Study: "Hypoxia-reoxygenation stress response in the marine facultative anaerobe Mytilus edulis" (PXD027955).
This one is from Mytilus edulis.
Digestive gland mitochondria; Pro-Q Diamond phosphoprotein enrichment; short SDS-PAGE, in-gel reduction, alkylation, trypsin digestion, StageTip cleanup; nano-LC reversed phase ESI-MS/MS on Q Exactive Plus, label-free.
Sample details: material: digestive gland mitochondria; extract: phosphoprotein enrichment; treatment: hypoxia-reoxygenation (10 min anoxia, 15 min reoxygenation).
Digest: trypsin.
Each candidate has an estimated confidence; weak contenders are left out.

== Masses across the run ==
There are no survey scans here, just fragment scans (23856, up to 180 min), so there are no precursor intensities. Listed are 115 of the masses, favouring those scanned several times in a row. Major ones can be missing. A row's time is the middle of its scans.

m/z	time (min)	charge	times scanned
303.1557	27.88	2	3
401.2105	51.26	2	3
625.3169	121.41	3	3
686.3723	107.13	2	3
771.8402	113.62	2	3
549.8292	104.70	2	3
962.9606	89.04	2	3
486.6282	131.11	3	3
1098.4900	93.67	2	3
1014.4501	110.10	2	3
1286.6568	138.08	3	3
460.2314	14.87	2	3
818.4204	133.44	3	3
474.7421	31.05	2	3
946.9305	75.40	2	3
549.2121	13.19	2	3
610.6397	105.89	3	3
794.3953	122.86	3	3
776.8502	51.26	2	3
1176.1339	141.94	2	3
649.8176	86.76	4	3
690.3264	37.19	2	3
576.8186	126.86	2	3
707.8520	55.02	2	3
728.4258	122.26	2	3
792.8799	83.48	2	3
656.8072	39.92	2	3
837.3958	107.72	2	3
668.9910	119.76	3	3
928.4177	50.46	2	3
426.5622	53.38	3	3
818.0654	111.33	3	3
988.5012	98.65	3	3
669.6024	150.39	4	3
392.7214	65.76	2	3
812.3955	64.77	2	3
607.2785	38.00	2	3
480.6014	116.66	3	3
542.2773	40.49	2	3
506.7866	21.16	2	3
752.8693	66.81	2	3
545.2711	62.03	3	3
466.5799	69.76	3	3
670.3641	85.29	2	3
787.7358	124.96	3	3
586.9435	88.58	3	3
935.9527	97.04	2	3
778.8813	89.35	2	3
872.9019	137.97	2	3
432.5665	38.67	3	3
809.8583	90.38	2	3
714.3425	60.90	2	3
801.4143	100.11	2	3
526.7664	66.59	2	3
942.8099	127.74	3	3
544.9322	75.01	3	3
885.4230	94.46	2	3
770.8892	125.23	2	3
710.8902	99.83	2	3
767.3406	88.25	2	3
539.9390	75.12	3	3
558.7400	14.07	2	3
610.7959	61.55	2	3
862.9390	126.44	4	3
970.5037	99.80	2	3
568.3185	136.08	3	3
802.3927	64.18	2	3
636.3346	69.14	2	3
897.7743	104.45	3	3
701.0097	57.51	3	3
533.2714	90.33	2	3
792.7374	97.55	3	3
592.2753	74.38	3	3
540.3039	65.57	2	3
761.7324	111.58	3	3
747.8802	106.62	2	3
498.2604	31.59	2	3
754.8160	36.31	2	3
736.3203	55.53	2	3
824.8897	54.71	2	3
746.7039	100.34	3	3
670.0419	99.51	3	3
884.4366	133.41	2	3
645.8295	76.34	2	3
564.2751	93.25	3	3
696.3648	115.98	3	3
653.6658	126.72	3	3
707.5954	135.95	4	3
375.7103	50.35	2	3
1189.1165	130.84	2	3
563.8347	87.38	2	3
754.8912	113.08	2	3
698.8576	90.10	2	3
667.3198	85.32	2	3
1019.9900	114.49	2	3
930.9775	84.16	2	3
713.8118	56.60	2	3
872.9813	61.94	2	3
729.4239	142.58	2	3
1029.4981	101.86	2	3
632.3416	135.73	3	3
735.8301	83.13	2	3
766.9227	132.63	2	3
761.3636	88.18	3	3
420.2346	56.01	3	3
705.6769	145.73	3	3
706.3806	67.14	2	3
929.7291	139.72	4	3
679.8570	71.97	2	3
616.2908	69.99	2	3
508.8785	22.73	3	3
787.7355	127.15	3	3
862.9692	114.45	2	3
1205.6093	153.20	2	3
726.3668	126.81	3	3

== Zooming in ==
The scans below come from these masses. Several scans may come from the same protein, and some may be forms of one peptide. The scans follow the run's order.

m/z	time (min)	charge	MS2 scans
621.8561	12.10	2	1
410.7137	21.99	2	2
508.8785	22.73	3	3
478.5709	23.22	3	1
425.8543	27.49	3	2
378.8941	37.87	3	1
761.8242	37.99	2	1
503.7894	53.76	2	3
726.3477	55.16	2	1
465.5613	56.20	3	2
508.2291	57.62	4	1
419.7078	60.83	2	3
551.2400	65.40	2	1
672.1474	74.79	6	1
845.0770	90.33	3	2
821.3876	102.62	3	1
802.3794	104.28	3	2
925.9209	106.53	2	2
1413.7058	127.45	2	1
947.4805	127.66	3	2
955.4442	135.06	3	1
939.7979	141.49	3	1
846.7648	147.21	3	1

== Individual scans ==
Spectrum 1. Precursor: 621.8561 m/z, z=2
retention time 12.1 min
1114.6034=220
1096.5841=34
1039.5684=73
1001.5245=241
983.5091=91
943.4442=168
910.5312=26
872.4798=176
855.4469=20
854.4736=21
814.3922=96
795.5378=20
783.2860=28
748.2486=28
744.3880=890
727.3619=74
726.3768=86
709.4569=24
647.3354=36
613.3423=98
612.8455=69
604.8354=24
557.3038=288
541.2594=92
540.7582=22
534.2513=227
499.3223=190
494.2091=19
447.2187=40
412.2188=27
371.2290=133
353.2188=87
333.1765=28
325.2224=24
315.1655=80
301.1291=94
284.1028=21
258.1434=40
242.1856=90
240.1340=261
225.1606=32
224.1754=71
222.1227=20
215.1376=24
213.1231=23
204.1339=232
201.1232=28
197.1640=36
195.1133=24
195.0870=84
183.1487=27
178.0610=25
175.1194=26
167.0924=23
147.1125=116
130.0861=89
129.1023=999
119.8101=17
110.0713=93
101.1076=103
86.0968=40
Hits:
1. KLEKPISNEGK (confidence 99%)
Annotated peaks: imm. L/I (86.0968), a1 (101.1076), y1-H2O (129.1023), y1-NH3 (130.0861), y1 (147.1125), int. IS (201.1232), y2 (204.1339), b2-H2O (224.1754), b2-NH3 (225.1606), int. EK-H2O (240.1340), b2 (242.1856), int. EK (258.1434), y3-H2O (315.1655), y3 (333.1765), b3-H2O (353.2188), b3 (371.2290), int. PISN (412.2188), y4 (447.2187), b4 (499.3223), y5 (534.2513), int. PISNE (541.2594), parent-H2O++ (612.8455), parent-NH3++ (613.3423), y6 (647.3354), b6 (709.4569), y7-H2O (726.3768), y7-NH3 (727.3619), y7 (744.3880), y8-H2O (854.4736), y8-NH3 (855.4469), y8 (872.4798), b8 (910.5312), y9-H2O (983.5091), y9 (1001.5245), b9 (1039.5684), y10 (1114.6034)

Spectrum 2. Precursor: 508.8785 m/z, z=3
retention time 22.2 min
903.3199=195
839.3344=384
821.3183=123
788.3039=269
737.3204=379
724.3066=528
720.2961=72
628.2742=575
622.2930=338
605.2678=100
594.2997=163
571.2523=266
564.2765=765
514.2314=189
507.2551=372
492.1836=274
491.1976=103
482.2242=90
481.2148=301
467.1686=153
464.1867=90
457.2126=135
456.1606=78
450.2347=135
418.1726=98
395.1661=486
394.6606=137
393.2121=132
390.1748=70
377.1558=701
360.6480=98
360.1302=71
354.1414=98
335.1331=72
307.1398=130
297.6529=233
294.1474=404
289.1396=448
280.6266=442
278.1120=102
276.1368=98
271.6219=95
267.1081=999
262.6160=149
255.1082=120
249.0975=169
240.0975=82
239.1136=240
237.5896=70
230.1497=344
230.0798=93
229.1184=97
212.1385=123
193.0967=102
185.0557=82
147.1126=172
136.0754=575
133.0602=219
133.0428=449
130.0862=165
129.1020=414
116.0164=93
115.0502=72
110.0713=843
Hits:
1. HEQNIDC(cam)GGGYM(ox)K (confidence 99%)
Annotated peaks: imm. H (110.0713), int. GG (115.0502), y1-H2O (129.1020), y1-NH3 (130.0862), imm. C(cam) (133.0428), imm. Y (136.0754), y1 (147.1126), int. ID (229.1184), y2-CH4SO (230.1497), a2 (239.1136), b2-H2O (249.0975), b4++ (255.1082), b2 (267.1081), y2-H2O (276.1368), int. GGY (278.1120), y2 (294.1474), int. GGGY (335.1331), b6-NH3++ (360.6480), b3-H2O (377.1558), y3-CH4SO (393.2121), b3 (395.1661), y4-CH4SO (450.2347), y3 (457.2126), b4-H2O (491.1976), b4-NH3 (492.1836), y5-CH4SO (507.2551), y4 (514.2314), y6-CH4SO (564.2765), y5 (571.2523), a5 (594.2997), b5-NH3 (605.2678), b5 (622.2930), y6 (628.2742), b6-NH3 (720.2961), y7-CH4SO (724.3066), b6 (737.3204), y7 (788.3039), y8-CH4SO (839.3344)

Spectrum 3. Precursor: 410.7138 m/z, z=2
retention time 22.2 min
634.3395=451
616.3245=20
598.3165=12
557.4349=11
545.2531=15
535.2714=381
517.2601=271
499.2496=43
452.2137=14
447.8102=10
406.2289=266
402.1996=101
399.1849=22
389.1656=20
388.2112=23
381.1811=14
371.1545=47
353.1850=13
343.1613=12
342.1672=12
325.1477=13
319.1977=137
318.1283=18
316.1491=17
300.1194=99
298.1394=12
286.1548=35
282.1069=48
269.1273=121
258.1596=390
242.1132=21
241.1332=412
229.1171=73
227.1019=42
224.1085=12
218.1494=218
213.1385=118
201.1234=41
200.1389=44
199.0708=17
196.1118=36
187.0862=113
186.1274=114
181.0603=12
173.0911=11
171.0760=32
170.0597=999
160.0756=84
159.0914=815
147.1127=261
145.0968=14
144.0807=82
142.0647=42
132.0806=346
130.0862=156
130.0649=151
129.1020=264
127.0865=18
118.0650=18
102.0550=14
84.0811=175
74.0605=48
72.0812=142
Hits:
1. WVESTAK (confidence 99%)
Annotated peaks: imm. V (72.0812), imm. T (74.0605), imm. K-NH3 (84.0811), imm. E (102.0550), y1-H2O (129.1020), y1-NH3 (130.0862), int. TA-CO (145.0968), y1 (147.1127), imm. W (159.0914), int. TA (173.0911), y2-H2O (200.1389), y2-NH3 (201.1234), y2 (218.1494), int. VE (229.1171), a2 (258.1596), b2 (286.1548), int. VES-H2O (298.1394), int. EST-H2O (300.1194), int. VES (316.1491), int. EST (318.1283), y3 (319.1977), int. ESTA (389.1656), parent-NH3++ (402.1996), y4 (406.2289), y5-H2O (517.2601), y5 (535.2714), y6-H2O (616.3245), y6 (634.3395)

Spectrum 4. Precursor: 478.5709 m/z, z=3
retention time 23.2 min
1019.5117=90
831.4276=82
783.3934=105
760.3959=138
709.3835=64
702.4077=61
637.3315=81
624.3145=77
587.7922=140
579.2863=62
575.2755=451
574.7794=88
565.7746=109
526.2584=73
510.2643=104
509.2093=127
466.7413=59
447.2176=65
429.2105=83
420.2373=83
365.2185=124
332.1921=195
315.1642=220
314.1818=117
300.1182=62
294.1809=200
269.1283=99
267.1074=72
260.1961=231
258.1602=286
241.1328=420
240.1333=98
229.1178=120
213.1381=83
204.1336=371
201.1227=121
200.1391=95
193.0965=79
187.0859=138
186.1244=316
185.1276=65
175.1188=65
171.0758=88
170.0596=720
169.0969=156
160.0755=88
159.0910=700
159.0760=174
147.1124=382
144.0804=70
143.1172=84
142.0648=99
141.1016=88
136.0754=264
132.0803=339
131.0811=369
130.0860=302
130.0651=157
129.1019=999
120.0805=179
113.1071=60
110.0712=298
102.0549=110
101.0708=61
Against scan 3, the neutral mass is about 613.28 Da heavier. Recurring here: scan 3's y1. Moved by the same mass: scan 3's y2 to 831.4276 (y8 here), y4 to 1019.5117 (y10 here).
Hits:
1. WVESTAK(cam)GADQGK (confidence 75%)
Annotated peaks: imm. Q (101.0708), imm. E (102.0549), y1-H2O (129.1019), y1-NH3 (130.0860), y1 (147.1124), imm. W (159.0910), y2-H2O (186.1244), y2 (204.1336), a2 (258.1602), y3-H2O (314.1818), y3-NH3 (315.1642), y3 (332.1921), y4-H2O (429.2105), y4 (447.2176), y9++ (466.7413), y10++ (510.2643), y11-H2O++ (565.7746), y11++ (574.7794), y6 (575.2755), y12++ (624.3145), y7 (760.3959), y8 (831.4276), y10 (1019.5117)

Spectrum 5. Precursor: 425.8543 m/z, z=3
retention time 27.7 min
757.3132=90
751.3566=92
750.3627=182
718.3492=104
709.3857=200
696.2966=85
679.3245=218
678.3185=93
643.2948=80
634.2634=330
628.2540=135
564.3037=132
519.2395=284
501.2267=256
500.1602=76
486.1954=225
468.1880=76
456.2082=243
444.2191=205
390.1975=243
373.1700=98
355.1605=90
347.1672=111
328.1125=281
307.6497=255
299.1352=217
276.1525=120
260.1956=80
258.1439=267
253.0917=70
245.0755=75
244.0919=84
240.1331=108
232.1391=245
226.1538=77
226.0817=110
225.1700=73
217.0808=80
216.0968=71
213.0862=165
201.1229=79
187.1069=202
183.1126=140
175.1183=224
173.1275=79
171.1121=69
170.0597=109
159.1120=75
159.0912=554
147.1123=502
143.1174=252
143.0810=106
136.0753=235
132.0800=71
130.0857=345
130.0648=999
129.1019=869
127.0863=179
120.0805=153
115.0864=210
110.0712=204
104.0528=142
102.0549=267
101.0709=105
Hits:
1. KPDDWDENEK (confidence 99%)
Annotated peaks: imm. E (102.0549), y1-H2O (129.1019), y1-NH3 (130.0857), y1 (147.1123), imm. W (159.0912), b2 (226.1538), y2-H2O (258.1439), y2 (276.1525), int. PDD (328.1125), y3-NH3 (373.1700), y3 (390.1975), b4 (456.2082), y7++ (468.1880), y4-H2O (501.2267), y4 (519.2395), y5 (634.2634), b6 (757.3132)

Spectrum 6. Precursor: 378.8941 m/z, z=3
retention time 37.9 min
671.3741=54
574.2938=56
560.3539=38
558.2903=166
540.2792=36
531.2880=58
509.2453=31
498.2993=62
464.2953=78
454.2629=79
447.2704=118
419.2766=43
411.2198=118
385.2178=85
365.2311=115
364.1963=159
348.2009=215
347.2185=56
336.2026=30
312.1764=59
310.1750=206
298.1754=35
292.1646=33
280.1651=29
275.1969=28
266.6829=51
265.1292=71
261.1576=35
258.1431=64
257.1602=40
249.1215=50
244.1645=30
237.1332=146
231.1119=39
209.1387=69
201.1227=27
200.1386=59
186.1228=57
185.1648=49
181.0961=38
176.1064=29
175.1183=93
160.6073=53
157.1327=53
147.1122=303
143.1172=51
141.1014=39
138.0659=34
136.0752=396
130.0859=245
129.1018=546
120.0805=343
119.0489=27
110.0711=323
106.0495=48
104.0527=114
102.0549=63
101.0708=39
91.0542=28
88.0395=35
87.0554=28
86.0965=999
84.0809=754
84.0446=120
Hits:
1. KVHVIFTYK (confidence 99%)
Annotated peaks: imm. K-NH3 (84.0809), imm. L/I (86.0965), imm. H (110.0711), imm. F (120.0805), y1-H2O (129.1018), y1-NH3 (130.0859), imm. Y (136.0752), y1 (147.1122), int. VH-CO (209.1387), int. FT-H2O (231.1119), int. VH (237.1332), int. FT (249.1215), int. IF (261.1576), y2-H2O (292.1646), y2 (310.1750), int. VHV (336.2026), b3-H2O (347.2185), b3-NH3 (348.2009), b3 (365.2311), y3 (411.2198), b4-NH3 (447.2704), b4 (464.2953), y4-H2O (540.2792), y4 (558.2903), b5-NH3 (560.3539), y5 (671.3741)

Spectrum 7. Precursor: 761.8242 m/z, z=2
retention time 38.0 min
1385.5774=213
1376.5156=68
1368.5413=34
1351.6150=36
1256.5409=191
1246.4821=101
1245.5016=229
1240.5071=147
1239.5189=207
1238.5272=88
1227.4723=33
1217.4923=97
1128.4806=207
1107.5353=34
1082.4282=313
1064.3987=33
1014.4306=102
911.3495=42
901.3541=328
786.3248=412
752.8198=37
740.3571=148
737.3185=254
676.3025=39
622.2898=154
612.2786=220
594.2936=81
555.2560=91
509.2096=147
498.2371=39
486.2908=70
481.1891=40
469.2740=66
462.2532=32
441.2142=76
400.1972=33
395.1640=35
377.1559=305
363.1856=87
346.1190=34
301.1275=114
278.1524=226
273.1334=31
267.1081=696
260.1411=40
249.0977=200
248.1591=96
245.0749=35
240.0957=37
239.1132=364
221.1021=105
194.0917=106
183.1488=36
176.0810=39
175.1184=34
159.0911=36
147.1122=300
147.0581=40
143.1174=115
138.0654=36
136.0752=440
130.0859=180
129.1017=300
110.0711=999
Compared with scan 2, this peptide measures about 1.98 Da lighter. The peaks in common include scan 2's b2, b3, b5, b6 and y1. Moved by the same mass: that scan's y7 to 786.3248.
Hits:
1. HEQNIDC(pam)GGGYMK (confidence 90%)
Annotated peaks: imm. H (110.0711), y1-H2O (129.1017), y1-NH3 (130.0859), imm. Y (136.0752), y1 (147.1122), a2 (239.1132), b2-H2O (249.0977), y2-H2O (260.1411), b2 (267.1081), y2 (278.1524), int. C(pam)GGG (346.1190), b3-H2O (377.1559), b3 (395.1640), y3 (441.2142), y4 (498.2371), b4 (509.2096), y5 (555.2560), a5 (594.2936), y6 (612.2786), b5 (622.2898), b6 (737.3185), parent-H2O++ (752.8198), y7 (786.3248), y8 (901.3541), y9 (1014.4306), b10 (1082.4282), y10 (1128.4806), a11 (1217.4923), b11-H2O (1227.4723), y11-H2O (1238.5272), y11-NH3 (1239.5189), b11 (1245.5016), y11 (1256.5409), y12-NH3 (1368.5413), b12 (1376.5156), y12 (1385.5774)

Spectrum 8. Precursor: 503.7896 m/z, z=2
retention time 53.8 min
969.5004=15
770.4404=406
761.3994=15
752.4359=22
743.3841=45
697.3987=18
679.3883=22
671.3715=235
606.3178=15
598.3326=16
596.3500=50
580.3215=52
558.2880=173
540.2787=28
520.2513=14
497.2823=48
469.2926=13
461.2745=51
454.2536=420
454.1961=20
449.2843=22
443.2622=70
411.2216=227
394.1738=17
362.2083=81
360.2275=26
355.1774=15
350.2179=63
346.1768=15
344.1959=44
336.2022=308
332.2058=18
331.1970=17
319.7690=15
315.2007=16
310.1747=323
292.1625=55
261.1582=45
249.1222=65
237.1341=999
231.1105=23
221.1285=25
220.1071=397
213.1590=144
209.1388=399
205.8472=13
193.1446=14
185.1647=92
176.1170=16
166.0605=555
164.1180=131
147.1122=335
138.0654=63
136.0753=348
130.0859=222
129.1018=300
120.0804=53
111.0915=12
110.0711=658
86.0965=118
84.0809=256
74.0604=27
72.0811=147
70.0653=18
Relative to scan 6, this peptide measures about 128.10 Da lighter. Shared peaks include scan 6's y1, y2, y3, y4 and y5. Moved by the same mass: scan 6's b3 to 237.1341 (b2 here), b4 to 336.2022 (b3 here).
Hits:
1. VHVIFTYK (confidence 99%)
Annotated peaks: imm. V (72.0811), imm. T (74.0604), imm. K-NH3 (84.0809), imm. L/I (86.0965), imm. H (110.0711), imm. F (120.0804), y1-H2O (129.1018), y1-NH3 (130.0859), imm. Y (136.0753), y1 (147.1122), int. VI-CO (185.1647), a2 (209.1388), int. VI (213.1590), int. FT-CO (221.1285), int. FT-H2O (231.1105), b2 (237.1341), int. FT (249.1222), int. IF (261.1582), y2-H2O (292.1625), y2 (310.1747), b3 (336.2022), int. IFT-H2O (344.1959), int. HVI (350.2179), int. VIF (360.2275), int. IFT (362.2083), y3 (411.2216), b4 (449.2843), y7++ (454.2536), int. VIFT (461.2745), int. HVIF (497.2823), y4-H2O (540.2787), y4 (558.2880), b5 (596.3500), y5 (671.3715), b6-H2O (679.3883), b6 (697.3987), y6-H2O (752.4359), y6 (770.4404)

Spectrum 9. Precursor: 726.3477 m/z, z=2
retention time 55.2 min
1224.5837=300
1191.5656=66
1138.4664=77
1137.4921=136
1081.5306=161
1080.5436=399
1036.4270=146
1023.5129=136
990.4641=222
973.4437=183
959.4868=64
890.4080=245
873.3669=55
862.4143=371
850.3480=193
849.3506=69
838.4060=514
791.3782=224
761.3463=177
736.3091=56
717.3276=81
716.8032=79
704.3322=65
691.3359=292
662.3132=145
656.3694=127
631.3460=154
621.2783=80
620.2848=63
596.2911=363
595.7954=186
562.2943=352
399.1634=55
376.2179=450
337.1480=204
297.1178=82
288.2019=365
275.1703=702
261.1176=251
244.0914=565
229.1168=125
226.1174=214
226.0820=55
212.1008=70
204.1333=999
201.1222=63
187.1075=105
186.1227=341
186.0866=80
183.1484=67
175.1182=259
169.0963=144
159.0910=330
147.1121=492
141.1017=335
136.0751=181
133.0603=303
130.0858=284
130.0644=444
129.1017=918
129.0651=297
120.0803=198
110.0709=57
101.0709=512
Hits:
1. GADQGK(cam)FEWTAGK (confidence 90%)
Annotated peaks: a2 (101.0709), imm. F (120.0803), b2 (129.0651), y1-H2O (129.1017), y1-NH3 (130.0858), y1 (147.1121), imm. W (159.0910), int. QG (186.0866), y2-H2O (186.1227), y2-NH3 (187.1075), y2 (204.1333), b3-H2O (226.0820), b3 (244.0914), y3 (275.1703), y4 (376.2179), y5 (562.2943), y10-H2O++ (595.7954), y10-NH3++ (596.2911), y11++ (662.3132), y6 (691.3359), b7 (761.3463), y7 (838.4060), b8-NH3 (873.3669), y8 (1023.5129), y9 (1080.5436), y10-NH3 (1191.5656)

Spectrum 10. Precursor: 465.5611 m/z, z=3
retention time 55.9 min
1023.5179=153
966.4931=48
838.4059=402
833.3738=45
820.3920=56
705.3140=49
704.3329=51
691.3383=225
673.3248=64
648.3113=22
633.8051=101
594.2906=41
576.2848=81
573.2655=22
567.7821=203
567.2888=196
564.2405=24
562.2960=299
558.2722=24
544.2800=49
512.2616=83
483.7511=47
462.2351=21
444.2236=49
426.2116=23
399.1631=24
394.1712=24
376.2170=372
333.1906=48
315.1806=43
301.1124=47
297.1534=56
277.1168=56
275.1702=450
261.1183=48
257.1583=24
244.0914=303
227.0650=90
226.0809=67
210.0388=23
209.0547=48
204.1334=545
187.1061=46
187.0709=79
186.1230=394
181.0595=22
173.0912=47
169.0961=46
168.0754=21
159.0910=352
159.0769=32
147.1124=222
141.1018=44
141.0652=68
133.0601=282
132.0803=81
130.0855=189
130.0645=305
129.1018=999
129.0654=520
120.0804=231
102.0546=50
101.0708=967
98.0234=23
Relative to scan 9, this peptide measures about 57.02 Da lighter. Recurring here: scan 9's b3, y1, y2, y3, y4, y5, y6 and y7. Moved by the same mass, divided by the ion's charge: that scan's b7 to 704.3329, y8 to 966.4931, y9 to 1023.5179, y11++ to 633.8051.
Hits:
1. GADQGKFEWTAGK (confidence 99%)
Annotated peaks: a2 (101.0708), imm. E (102.0546), imm. F (120.0804), b2 (129.0654), y1-H2O (129.1018), y1-NH3 (130.0855), y1 (147.1124), int. AD-CO (159.0769), imm. W (159.0910), int. TA (173.0912), y2-H2O (186.1230), int. AD (187.0709), y2-NH3 (187.1061), y2 (204.1334), b3-H2O (226.0809), b3 (244.0914), y3-H2O (257.1583), y3 (275.1702), int. FE (277.1168), int. DQG (301.1124), int. GKF (333.1906), y4 (376.2170), int. GKFE (462.2351), y8++ (483.7511), y9++ (512.2616), y5-H2O (544.2800), y5 (562.2960), int. FEWT (564.2405), y10-H2O++ (567.2888), y10-NH3++ (567.7821), y11++ (633.8051), y6-H2O (673.3248), y6 (691.3383), b7 (704.3329), y7-H2O (820.3920), b8 (833.3738), y7 (838.4059), y8 (966.4931), y9 (1023.5179)

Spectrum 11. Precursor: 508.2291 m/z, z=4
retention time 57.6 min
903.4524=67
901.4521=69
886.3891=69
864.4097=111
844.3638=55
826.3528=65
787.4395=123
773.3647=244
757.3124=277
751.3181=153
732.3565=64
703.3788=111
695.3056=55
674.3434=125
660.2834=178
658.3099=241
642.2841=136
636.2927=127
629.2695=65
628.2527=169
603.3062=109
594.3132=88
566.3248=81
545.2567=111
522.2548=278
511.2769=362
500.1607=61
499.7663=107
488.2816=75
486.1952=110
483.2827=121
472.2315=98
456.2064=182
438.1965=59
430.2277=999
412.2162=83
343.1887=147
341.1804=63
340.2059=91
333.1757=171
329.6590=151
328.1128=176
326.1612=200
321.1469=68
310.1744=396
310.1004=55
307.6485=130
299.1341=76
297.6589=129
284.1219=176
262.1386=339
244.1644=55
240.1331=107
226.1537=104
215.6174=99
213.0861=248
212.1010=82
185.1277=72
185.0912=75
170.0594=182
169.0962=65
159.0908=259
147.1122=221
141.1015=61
Against scan 5, this peptide measures about 754.35 Da heavier. The peaks in common include scan 5's b2, b4, b6 and y1.
Hits:
1. KPDDWDENEKIDDPADK (confidence 99%)
Annotated peaks: y1 (147.1122), imm. W (159.0908), y4++ (215.6174), b2 (226.1537), y2 (262.1386), int. DPA (284.1219), int. PDD (328.1128), y3 (333.1757), b3 (341.1804), y4-H2O (412.2162), y4 (430.2277), b4-H2O (438.1965), b4 (456.2064), y5 (545.2567), b10++ (629.2695), b5 (642.2841), y6 (660.2834), b6 (757.3124), y7 (773.3647), y8 (901.4521)

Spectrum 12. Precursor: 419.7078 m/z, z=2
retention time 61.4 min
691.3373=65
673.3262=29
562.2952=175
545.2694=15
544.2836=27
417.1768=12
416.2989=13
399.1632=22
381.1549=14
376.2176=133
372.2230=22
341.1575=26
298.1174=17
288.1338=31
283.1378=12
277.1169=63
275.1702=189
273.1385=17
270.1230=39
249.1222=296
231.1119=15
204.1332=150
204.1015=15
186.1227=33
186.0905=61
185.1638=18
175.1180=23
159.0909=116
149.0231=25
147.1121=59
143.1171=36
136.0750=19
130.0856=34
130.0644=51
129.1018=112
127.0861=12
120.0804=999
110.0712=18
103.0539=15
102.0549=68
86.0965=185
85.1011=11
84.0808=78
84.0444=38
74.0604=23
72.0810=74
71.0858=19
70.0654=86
Relative to scan 10, this peptide measures about 556.26 Da lighter. The peaks in common include scan 10's y1, y2, y3, y4, y5 and y6. Shifted by that mass: that scan's b8 to 277.1169 (b2 here).
Hits:
1. FEWTAGK (confidence 99%)
Annotated peaks: imm. T (74.0604), imm. E-H2O (84.0444), imm. K-NH3 (84.0808), imm. E (102.0549), imm. F (120.0804), y1-H2O (129.1018), y1-NH3 (130.0856), y1 (147.1121), imm. W (159.0909), y2-H2O (186.1227), y2 (204.1332), a2 (249.1222), int. WT-H2O (270.1230), y5-NH3++ (273.1385), y3 (275.1702), b2 (277.1169), int. WT (288.1338), y4 (376.2176), int. EWT-H2O (399.1632), int. EWT (417.1768), y5-H2O (544.2836), y5-NH3 (545.2694), y5 (562.2952), y6-H2O (673.3262), y6 (691.3373)

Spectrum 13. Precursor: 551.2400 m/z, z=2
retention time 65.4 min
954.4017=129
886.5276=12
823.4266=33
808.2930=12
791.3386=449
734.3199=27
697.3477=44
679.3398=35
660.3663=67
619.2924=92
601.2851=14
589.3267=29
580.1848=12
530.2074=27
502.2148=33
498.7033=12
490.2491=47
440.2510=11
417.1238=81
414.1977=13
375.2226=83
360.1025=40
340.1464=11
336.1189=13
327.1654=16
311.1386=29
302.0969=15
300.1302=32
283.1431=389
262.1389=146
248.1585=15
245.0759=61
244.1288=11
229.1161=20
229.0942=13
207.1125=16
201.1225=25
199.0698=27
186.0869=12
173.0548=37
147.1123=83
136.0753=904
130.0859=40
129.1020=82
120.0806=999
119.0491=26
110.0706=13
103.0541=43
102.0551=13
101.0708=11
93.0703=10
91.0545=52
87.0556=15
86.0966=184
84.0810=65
Hits:
1. FYGDEDLDK (confidence 99%)
Annotated peaks: imm. K-NH3 (84.0810), imm. L/I (86.0966), imm. E (102.0551), imm. F (120.0806), y1-H2O (129.1020), y1-NH3 (130.0859), imm. Y (136.0753), y1 (147.1123), int. GD (173.0548), int. DL-CO (201.1225), int. DL (229.1161), y2-H2O (244.1288), int. DE (245.0759), y2 (262.1389), a2 (283.1431), int. GDE (302.0969), b2 (311.1386), int. YGD (336.1189), int. DED (360.1025), y3 (375.2226), int. GDED (417.1238), y4 (490.2491), y5-H2O (601.2851), y5 (619.2924), y6 (734.3199), y7 (791.3386), y8 (954.4017)

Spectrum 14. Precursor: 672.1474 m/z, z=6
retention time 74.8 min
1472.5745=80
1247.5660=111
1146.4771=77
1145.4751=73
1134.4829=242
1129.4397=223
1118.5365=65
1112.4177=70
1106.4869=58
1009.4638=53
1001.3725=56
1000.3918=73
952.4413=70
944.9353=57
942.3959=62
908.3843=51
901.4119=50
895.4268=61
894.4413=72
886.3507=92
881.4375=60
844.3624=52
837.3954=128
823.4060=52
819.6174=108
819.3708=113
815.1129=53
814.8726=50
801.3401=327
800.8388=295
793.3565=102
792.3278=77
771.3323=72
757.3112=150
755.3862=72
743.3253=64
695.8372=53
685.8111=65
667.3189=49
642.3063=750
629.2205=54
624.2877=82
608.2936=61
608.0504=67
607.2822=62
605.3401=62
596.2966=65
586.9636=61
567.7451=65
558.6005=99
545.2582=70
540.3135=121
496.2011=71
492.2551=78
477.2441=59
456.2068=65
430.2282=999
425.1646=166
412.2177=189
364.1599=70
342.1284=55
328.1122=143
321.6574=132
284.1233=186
Hits:
1. KPDDWDENEKIDDPADKKPEDWDKPEHIPDPDAK (confidence 90%)
Annotated peaks: int. DPA (284.1233), y6++ (321.6574), int. PDD (328.1122), int. PED (342.1284), int. PEH (364.1599), y4-H2O (412.2177), int. PDPD (425.1646), y4 (430.2282), b4 (456.2068), int. PEHI (477.2441), int. KPEH (492.2551), int. PDPDA (496.2011), int. PADKK (540.3135), y5 (545.2582), int. PDDWD (629.2205), y6 (642.3063), b11++ (685.8111), b12++ (743.3253), y7 (755.3862), b6 (757.3112), int. PEDWDK (771.3323), b13-NH3++ (792.3278), b13++ (800.8388), b13++ isotope (801.3401), b7 (886.3507), b16++ (942.3959), y16++ (944.9353), b8 (1000.3918), b9-NH3 (1112.4177), y10 (1118.5365), b9 (1129.4397)

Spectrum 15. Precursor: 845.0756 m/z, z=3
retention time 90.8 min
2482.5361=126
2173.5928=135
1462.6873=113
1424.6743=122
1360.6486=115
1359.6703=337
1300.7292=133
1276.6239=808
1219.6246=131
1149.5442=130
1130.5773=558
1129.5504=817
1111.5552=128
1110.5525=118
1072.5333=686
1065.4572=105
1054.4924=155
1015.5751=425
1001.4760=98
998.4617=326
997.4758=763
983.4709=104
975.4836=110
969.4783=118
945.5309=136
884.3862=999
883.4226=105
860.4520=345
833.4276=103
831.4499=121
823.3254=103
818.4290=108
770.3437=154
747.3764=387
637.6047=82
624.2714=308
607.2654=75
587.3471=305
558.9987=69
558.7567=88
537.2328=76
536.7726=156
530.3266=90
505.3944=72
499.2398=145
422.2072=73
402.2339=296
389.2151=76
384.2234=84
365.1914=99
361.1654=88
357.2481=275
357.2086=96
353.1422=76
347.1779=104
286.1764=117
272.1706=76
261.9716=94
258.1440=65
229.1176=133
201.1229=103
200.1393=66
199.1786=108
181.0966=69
Hits:
1. NLHGDSPYLIM(ox)FGPDIC(cam)GPGTKK (confidence 99%)
Annotated peaks: a2 (200.1393), int. DI-CO (201.1229), int. DI (229.1176), b3-H2O (347.1779), b7++ (361.1654), b3 (365.1914), int. PGTK (384.2234), b4 (422.2072), b9++ (499.2398), y5 (530.3266), y10++ (536.7726), b5 (537.2328), y6 (587.3471), b6 (624.2714), y7 (747.3764), y8 (860.4520), b8 (884.3862), a9 (969.4783), y9 (975.4836), b9 (997.4758), y10 (1072.5333), b10 (1110.5525), y11-H2O (1111.5552), y11 (1129.5504), y12 (1276.6239), y13-CH4SO (1359.6703)

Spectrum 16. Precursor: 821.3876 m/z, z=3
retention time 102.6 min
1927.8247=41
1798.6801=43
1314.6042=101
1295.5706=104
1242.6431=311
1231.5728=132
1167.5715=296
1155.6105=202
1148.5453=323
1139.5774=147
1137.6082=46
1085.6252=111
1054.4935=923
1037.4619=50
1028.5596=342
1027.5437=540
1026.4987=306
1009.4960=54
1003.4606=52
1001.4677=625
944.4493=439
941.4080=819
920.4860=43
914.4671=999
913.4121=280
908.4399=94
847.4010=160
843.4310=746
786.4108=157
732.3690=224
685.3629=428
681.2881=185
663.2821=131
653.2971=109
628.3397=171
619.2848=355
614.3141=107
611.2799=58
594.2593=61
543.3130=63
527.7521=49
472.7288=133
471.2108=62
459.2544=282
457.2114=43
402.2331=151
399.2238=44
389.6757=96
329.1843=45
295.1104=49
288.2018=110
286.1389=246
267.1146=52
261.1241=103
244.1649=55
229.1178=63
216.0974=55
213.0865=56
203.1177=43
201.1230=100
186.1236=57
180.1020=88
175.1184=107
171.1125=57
Hits:
1. NLH(cam)GDSPYLIM(ox)FGPDIC(cam)GPGTK (confidence 65%)
Annotated peaks: int. DI-CO (201.1230), int. PD (213.0865), int. DI (229.1178), int. PY (261.1241), int. M(ox)F-CO (267.1146), int. M(ox)F (295.1104), b7++ (389.6757), y4 (402.2331), y5 (459.2544), b8++ (471.2108), y9++ (472.7288), b9++ (527.7521), b5 (594.2593), y6 (619.2848), a6 (653.2971), b6-H2O (663.2821), b6 (681.2881), y7 (732.3690), y8 (847.4010), a8 (913.4121), b8 (941.4080), y9 (944.4493), y10 (1001.4677), a9 (1026.4987), b9-NH3 (1037.4619), b9 (1054.4935), a10 (1139.5774), y11 (1148.5453), b10 (1167.5715), parent++ (1231.5728), y12 (1295.5706), b11 (1314.6042)

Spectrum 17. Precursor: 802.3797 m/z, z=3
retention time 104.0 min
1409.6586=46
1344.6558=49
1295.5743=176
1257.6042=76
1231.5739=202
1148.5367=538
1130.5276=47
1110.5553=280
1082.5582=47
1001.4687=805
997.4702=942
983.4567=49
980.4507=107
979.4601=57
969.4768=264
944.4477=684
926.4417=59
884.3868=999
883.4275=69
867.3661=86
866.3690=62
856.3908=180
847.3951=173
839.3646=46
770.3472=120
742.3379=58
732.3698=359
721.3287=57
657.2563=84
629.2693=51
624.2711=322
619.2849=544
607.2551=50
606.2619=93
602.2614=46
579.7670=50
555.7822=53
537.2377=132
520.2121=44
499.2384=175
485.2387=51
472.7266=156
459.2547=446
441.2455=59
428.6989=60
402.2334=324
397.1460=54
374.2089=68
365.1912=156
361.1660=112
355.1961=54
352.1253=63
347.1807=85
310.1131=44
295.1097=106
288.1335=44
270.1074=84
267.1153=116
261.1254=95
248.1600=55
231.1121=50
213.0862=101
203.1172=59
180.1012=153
Against scan 15, the neutral mass is about 128.09 Da lighter. Recurring here: that scan's b3, b5, b6, b7++, b8, b9, b9++ and b10. Shifted by that mass: scan 15's y5 to 402.2334 (y4 here), y6 to 459.2547 (y5 here), y7 to 619.2849 (y6 here), y8 to 732.3698 (y7 here), y9 to 847.3951 (y8 here).
Hits:
1. NLHGDSPYLIM(ox)FGPDIC(cam)GPGTK (confidence 99%)
Annotated peaks: int. PD (213.0862), y2 (248.1600), int. IM(ox) (261.1254), int. M(ox)F-CO (267.1153), int. GPD (270.1074), int. M(ox)F (295.1097), int. HGD (310.1131), b3-H2O (347.1807), b7++ (361.1660), b3 (365.1912), int. PYL (374.2089), int. HGDS (397.1460), y4 (402.2334), y5-H2O (441.2455), y5 (459.2547), y9++ (472.7266), b9++ (499.2384), b5-NH3 (520.2121), b5 (537.2377), b10++ (555.7822), y6-NH3 (602.2614), b6-H2O (606.2619), y6 (619.2849), b6 (624.2711), b7 (721.3287), y7 (732.3698), y8 (847.3951), a8 (856.3908), b8-H2O (866.3690), b8-NH3 (867.3661), b8 (884.3868), y9-H2O (926.4417), y9 (944.4477), a9 (969.4768), b9-H2O (979.4601), b9-NH3 (980.4507), y10-H2O (983.4567), b9 (997.4702), y10 (1001.4687), a10 (1082.5582), b10 (1110.5553), y11-H2O (1130.5276), y11 (1148.5367), y12-CH4SO (1231.5739), y12 (1295.5743), y13-CH4SO (1344.6558)

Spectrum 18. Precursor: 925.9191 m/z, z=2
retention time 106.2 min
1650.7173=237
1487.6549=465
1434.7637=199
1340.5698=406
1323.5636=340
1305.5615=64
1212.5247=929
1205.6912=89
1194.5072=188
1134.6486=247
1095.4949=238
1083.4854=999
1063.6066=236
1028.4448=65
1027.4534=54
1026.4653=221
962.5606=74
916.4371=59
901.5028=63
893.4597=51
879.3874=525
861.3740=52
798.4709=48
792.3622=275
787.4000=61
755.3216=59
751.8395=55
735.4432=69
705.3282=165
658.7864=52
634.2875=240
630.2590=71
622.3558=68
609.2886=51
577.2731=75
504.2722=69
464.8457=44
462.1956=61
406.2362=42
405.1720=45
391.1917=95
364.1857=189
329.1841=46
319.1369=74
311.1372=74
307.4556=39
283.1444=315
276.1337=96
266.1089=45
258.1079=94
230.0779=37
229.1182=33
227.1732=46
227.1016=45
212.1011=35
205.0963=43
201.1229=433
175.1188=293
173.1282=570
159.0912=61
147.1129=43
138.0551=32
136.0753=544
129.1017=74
Hits:
1. TVYFQEGFSSAGWTDR (confidence 99%)
Annotated peaks: imm. Y (136.0753), imm. W (159.0912), a2 (173.1282), y1 (175.1188), b2 (201.1229), int. GF (205.0963), int. QE (258.1079), int. FQ (276.1337), int. YF-CO (283.1444), int. YF (311.1372), b3 (364.1857), y3 (391.1917), int. FQEG (462.1956), y4 (577.2731), y5 (634.2875), y6 (705.3282), y7 (792.3622), y8-H2O (861.3740), y8 (879.3874), y9 (1026.4653), y10 (1083.4854), y11-H2O (1194.5072), y11 (1212.5247), y12-NH3 (1323.5636), y12 (1340.5698), y13 (1487.6549), y14 (1650.7173)

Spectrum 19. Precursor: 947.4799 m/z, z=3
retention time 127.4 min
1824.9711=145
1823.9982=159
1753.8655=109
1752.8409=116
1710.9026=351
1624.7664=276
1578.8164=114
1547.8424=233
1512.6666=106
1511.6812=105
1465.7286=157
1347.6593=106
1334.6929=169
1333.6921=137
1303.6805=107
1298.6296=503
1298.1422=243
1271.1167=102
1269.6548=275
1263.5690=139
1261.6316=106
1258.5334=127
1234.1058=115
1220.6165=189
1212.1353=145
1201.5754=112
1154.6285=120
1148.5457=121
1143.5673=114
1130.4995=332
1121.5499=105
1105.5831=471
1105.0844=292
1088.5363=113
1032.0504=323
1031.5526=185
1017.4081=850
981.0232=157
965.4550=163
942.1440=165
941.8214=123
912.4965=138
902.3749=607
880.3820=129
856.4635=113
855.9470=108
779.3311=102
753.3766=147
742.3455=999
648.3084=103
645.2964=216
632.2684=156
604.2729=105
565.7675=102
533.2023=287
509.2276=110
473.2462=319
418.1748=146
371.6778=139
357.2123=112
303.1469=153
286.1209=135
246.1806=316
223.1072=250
Hits:
1. C(pam)KDDVFTHLYTLIVRPDNTYEVK (confidence 70%)
Annotated peaks: y2 (246.1806), b2-NH3 (286.1209), b2 (303.1469), y3-H2O (357.2123), b3 (418.1748), b8++ (509.2276), b4 (533.2023), b9++ (565.7675), a5 (604.2729), b5 (632.2684), y6 (753.3766), b6 (779.3311), y14++ (855.9470), b7 (880.3820), y15++ (912.4965), parent-NH3+++ (941.8214), y8 (965.4550), y16++ (981.0232), y17++ (1031.5526), y17++ isotope (1032.0504), y18++ (1105.0844), y18++ isotope (1105.5831), y9 (1121.5499), b19-NH3++ (1143.5673), y19++ (1154.6285), y20++ (1212.1353), y10 (1220.6165), y21++ (1269.6548), b21++ (1298.1422), y11 (1333.6921), y11 isotope (1334.6929), b22++ (1347.6593), y13 (1547.8424), y14 (1710.9026), y15 (1823.9982)

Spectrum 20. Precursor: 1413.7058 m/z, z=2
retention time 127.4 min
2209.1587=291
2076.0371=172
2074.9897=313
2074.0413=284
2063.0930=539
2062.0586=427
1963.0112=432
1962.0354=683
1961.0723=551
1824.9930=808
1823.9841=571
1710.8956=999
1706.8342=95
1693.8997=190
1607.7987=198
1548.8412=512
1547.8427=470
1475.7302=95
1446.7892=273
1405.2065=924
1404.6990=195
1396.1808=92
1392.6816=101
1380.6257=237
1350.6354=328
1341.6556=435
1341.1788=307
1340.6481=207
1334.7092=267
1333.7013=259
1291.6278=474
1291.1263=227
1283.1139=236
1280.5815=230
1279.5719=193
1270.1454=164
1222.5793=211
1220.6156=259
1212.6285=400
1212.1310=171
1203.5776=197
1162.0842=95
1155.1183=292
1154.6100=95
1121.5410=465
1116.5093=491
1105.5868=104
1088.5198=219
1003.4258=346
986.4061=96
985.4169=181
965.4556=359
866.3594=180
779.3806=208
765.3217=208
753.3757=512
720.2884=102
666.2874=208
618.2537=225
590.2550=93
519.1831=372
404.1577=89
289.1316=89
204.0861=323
Hits:
1. C(cam)KDDVFTHLYTLIVRPDNTYEVK (confidence 99%)
Annotated peaks: b2 (289.1316), b3 (404.1577), b4 (519.1831), a5 (590.2550), b5 (618.2537), y6 (753.3757), b6 (765.3217), b7 (866.3594), y8 (965.4556), b8-H2O (985.4169), b8-NH3 (986.4061), b8 (1003.4258), a9 (1088.5198), b9 (1116.5093), y9 (1121.5410), y19++ (1154.6100), y10-NH3 (1203.5776), y20++ (1212.1310), y20++ isotope (1212.6285), y10 (1220.6156), b10 (1279.5719), b10 isotope (1280.5815), b21++ (1291.1263), b21++ isotope (1291.6278), y11 (1333.7013), y11 isotope (1334.7092), b22++ (1340.6481), b11 (1380.6257), parent-H2O++ (1404.6990), parent-NH3++ (1405.2065), y12 (1446.7892), y13 (1547.8427), y13 isotope (1548.8412), y14 (1710.8956), y15 (1823.9841), y15 isotope (1824.9930), y17 (2062.0586), b17 (2074.0413), y18 (2209.1587)

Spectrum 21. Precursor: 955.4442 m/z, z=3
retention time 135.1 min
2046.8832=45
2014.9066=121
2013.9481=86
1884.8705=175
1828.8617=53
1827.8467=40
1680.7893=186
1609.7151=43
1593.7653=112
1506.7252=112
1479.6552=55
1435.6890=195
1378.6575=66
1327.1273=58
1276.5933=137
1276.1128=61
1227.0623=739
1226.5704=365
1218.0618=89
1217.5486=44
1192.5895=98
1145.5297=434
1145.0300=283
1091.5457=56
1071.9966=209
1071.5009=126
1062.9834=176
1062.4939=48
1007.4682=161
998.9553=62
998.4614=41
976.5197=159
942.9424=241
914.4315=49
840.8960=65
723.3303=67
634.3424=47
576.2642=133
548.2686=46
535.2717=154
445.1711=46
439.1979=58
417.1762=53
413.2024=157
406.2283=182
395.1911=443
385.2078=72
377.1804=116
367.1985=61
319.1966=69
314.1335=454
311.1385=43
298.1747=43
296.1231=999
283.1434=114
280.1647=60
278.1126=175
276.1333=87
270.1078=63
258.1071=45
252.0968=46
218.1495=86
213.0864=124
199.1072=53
Against scan 3, this peptide measures about 2043.90 Da heavier. The peaks in common include scan 3's y2, y3, y4, y5 and y6.
Hits:
1. DPTVYFQEGFSSAGWTDRWVESTAK (confidence 99%)
Annotated peaks: int. PT (199.1072), b2 (213.0864), y2 (218.1495), int. QE (258.1071), int. FQ (276.1333), int. PTV-H2O (280.1647), int. YF-CO (283.1434), b3-H2O (296.1231), int. PTV (298.1747), int. YF (311.1385), b3 (314.1335), y3 (319.1966), a4 (385.2078), b4-H2O (395.1911), y4 (406.2283), b4 (413.2024), int. YFQ (439.1979), y5 (535.2717), a5 (548.2686), b5 (576.2642), y6 (634.3424), b6 (723.3303), y15++ (840.8960), y16++ (914.4315), y17++ (942.9424), y8 (976.5197), y18-H2O++ (998.4614), y18-NH3++ (998.9553), y18++ (1007.4682), y19-H2O++ (1062.4939), y19-NH3++ (1062.9834), y19++ (1071.5009), y19++ isotope (1071.9966), y9 (1091.5457), y20++ (1145.0300), y20++ isotope (1145.5297), y10 (1192.5895), y21-H2O++ (1217.5486), y21-NH3++ (1218.0618), y21++ (1226.5704), y21++ isotope (1227.0623), y11 (1378.6575), y12 (1435.6890), y13 (1506.7252), y14 (1593.7653), y15 (1680.7893), y16 (1827.8467), y16 isotope (1828.8617), y17 (1884.8705), y18 (2013.9481)

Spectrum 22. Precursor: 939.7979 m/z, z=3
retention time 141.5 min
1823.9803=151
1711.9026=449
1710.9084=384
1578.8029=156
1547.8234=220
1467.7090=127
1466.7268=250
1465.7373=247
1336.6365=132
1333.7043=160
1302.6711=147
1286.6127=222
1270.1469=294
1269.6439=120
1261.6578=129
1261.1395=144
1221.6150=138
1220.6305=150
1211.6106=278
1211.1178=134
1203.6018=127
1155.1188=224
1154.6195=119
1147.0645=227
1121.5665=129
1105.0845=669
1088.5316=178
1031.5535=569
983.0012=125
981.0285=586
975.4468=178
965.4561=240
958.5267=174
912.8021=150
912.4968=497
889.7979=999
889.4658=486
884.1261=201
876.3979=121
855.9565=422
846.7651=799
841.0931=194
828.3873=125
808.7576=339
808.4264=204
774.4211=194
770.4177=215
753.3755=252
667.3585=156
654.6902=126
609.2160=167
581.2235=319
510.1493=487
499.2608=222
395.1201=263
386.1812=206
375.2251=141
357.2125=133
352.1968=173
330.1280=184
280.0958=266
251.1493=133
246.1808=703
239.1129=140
Hits:
1. C(triox)KDDVFTHLYTLIVRPDNTYEVK (confidence 40%)
Annotated peaks: int. TH (239.1129), y2 (246.1808), int. HL (251.1493), b2 (280.0958), int. DDV (330.1280), int. THL (352.1968), y3-H2O (357.2125), y3 (375.2251), int. FTH (386.1812), b3 (395.1201), b4 (510.1493), a5 (581.2235), b5 (609.2160), y11++ (667.3585), y6 (753.3755), y13++ (774.4211), y20+++ (808.4264), y20+++ isotope (808.7576), y21+++ (846.7651), y14++ (855.9565), y22+++ (889.4658), y22+++ isotope (889.7979), y15++ (912.4968), y8 (965.4561), y16++ (981.0285), y17++ (1031.5535), y18++ (1105.0845), y9 (1121.5665), y19++ (1154.6195), y19++ isotope (1155.1188), y10-NH3 (1203.6018), y10 (1220.6305), y21-NH3++ (1261.1395), y21++ (1269.6439), y21++ isotope (1270.1469), b21++ (1286.6127), y11 (1333.7043), y13 (1547.8234), y14 (1710.9084), y14 isotope (1711.9026), y15 (1823.9803)

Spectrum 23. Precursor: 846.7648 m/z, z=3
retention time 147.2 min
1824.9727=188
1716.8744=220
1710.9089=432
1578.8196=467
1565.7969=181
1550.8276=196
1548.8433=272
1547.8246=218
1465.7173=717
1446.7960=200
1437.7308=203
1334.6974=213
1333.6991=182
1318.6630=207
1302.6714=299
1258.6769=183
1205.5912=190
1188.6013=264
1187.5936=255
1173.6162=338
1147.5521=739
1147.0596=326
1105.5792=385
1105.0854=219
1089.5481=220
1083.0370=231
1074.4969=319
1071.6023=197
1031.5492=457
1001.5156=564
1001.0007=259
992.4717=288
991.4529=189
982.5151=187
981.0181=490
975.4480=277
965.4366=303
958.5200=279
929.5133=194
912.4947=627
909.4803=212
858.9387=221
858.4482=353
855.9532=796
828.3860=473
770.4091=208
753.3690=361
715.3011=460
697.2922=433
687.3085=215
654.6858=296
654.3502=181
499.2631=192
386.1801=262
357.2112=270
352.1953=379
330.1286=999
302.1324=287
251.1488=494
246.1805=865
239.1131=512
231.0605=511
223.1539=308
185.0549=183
Against scan 20, the neutral mass is about 288.12 Da lighter. Shared peaks include that scan's y6, y11, y12, y13 and y14. Moved by the same mass: that scan's b4 to 231.0605 (b2 here), b5 to 330.1286 (b3 here), b8 to 715.3011 (b6 here), b9 to 828.3860 (b7 here), b10 to 991.4529 (b8 here).
Hits:
1. DDVFTHLYTLIVRPDNTYEVK (confidence 99%)
Annotated peaks: int. HL-CO (223.1539), b2 (231.0605), int. TH (239.1131), y2 (246.1805), int. HL (251.1488), a3 (302.1324), b3 (330.1286), int. THL (352.1953), y3-H2O (357.2112), int. FTH (386.1801), int. FTHL (499.2631), a6 (687.3085), b6-H2O (697.2922), b6 (715.3011), y6 (753.3690), b7 (828.3860), y14++ (855.9532), y15++ (912.4947), y16++ (981.0181), b8 (991.4529), b17++ (1001.0007), y17++ (1031.5492), b9-H2O (1074.4969), y18++ (1105.0854), y18++ isotope (1105.5792), b19++ (1147.0596), b19++ isotope (1147.5521), b10 (1205.5912), b11 (1318.6630), y11 (1333.6991), y11 isotope (1334.6974), y12 (1446.7960), y13 (1547.8246), y14 (1710.9089)

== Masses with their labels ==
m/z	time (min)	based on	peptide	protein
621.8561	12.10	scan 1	KLEKPISNEGK	Calreticulin (A0A8S3R7D4)
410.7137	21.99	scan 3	WVESTAK	Calreticulin (A0A8S3R7D4)
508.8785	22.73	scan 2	HEQNIDC(cam)GGGYM(ox)K	Calreticulin (A0A8S3R7D4)
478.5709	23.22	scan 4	WVESTAK(cam)GADQGK (uncertain)	Calreticulin (A0A8S3R7D4), if the peptide is right
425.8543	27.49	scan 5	KPDDWDENEK	Calreticulin (A0A8S3R7D4)
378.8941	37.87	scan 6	KVHVIFTYK	Calreticulin (A0A8S3R7D4)
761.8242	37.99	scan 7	HEQNIDC(pam)GGGYMK	Calreticulin (A0A8S3R7D4)
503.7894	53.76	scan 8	VHVIFTYK	Calreticulin (A0A8S3R7D4)
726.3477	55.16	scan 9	GADQGK(cam)FEWTAGK	Calreticulin (A0A8S3R7D4)
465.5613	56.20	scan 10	GADQGKFEWTAGK	Calreticulin (A0A8S3R7D4)
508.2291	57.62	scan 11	KPDDWDENEKIDDPADK	Calreticulin (A0A8S3R7D4)
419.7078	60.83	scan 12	FEWTAGK	Calreticulin (A0A8S3R7D4)
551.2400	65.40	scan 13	FYGDEDLDK	Calreticulin (A0A8S3R7D4)
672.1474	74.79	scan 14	KPDDWDENEKIDDPADKKPEDWDKPEHIPDPDAK	Calreticulin (A0A8S3R7D4)
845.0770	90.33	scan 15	NLHGDSPYLIM(ox)FGPDIC(cam)GPGTKK	Calreticulin (A0A8S3R7D4)
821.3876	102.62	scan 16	NLH(cam)GDSPYLIM(ox)FGPDIC(cam)GPGTK (uncertain)	Calreticulin (A0A8S3R7D4), if the peptide is right
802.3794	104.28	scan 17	NLHGDSPYLIM(ox)FGPDIC(cam)GPGTK	Calreticulin (A0A8S3R7D4)
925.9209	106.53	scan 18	TVYFQEGFSSAGWTDR	Calreticulin (A0A8S3R7D4)
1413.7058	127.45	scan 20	C(cam)KDDVFTHLYTLIVRPDNTYEVK	Calreticulin (A0A8S3R7D4)
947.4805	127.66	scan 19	C(pam)KDDVFTHLYTLIVRPDNTYEVK (uncertain)	Calreticulin (A0A8S3R7D4), if the peptide is right
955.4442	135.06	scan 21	DPTVYFQEGFSSAGWTDRWVESTAK	Calreticulin (A0A8S3R7D4)
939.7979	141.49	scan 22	C(triox)KDDVFTHLYTLIVRPDNTYEVK (only a guess)	Calreticulin (A0A8S3R7D4), if the peptide is right
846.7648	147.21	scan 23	DDVFTHLYTLIVRPDNTYEVK	Calreticulin (A0A8S3R7D4)

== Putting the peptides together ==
- Scans 1, 2, 3, 5, 6, 7, 8, 9, 10, 11, 12, 13, 14, 15, 17, 18, 20, 21 and 23: 17 peptides of Calreticulin (MEDL_18512, A0A8S3R7D4). These scans cover residues 17-63, 79-89, 99-111, 121-151, 163-185 and 215-248 of its 412 residues. Scans 4, 16, 19 and 22 may belong here too.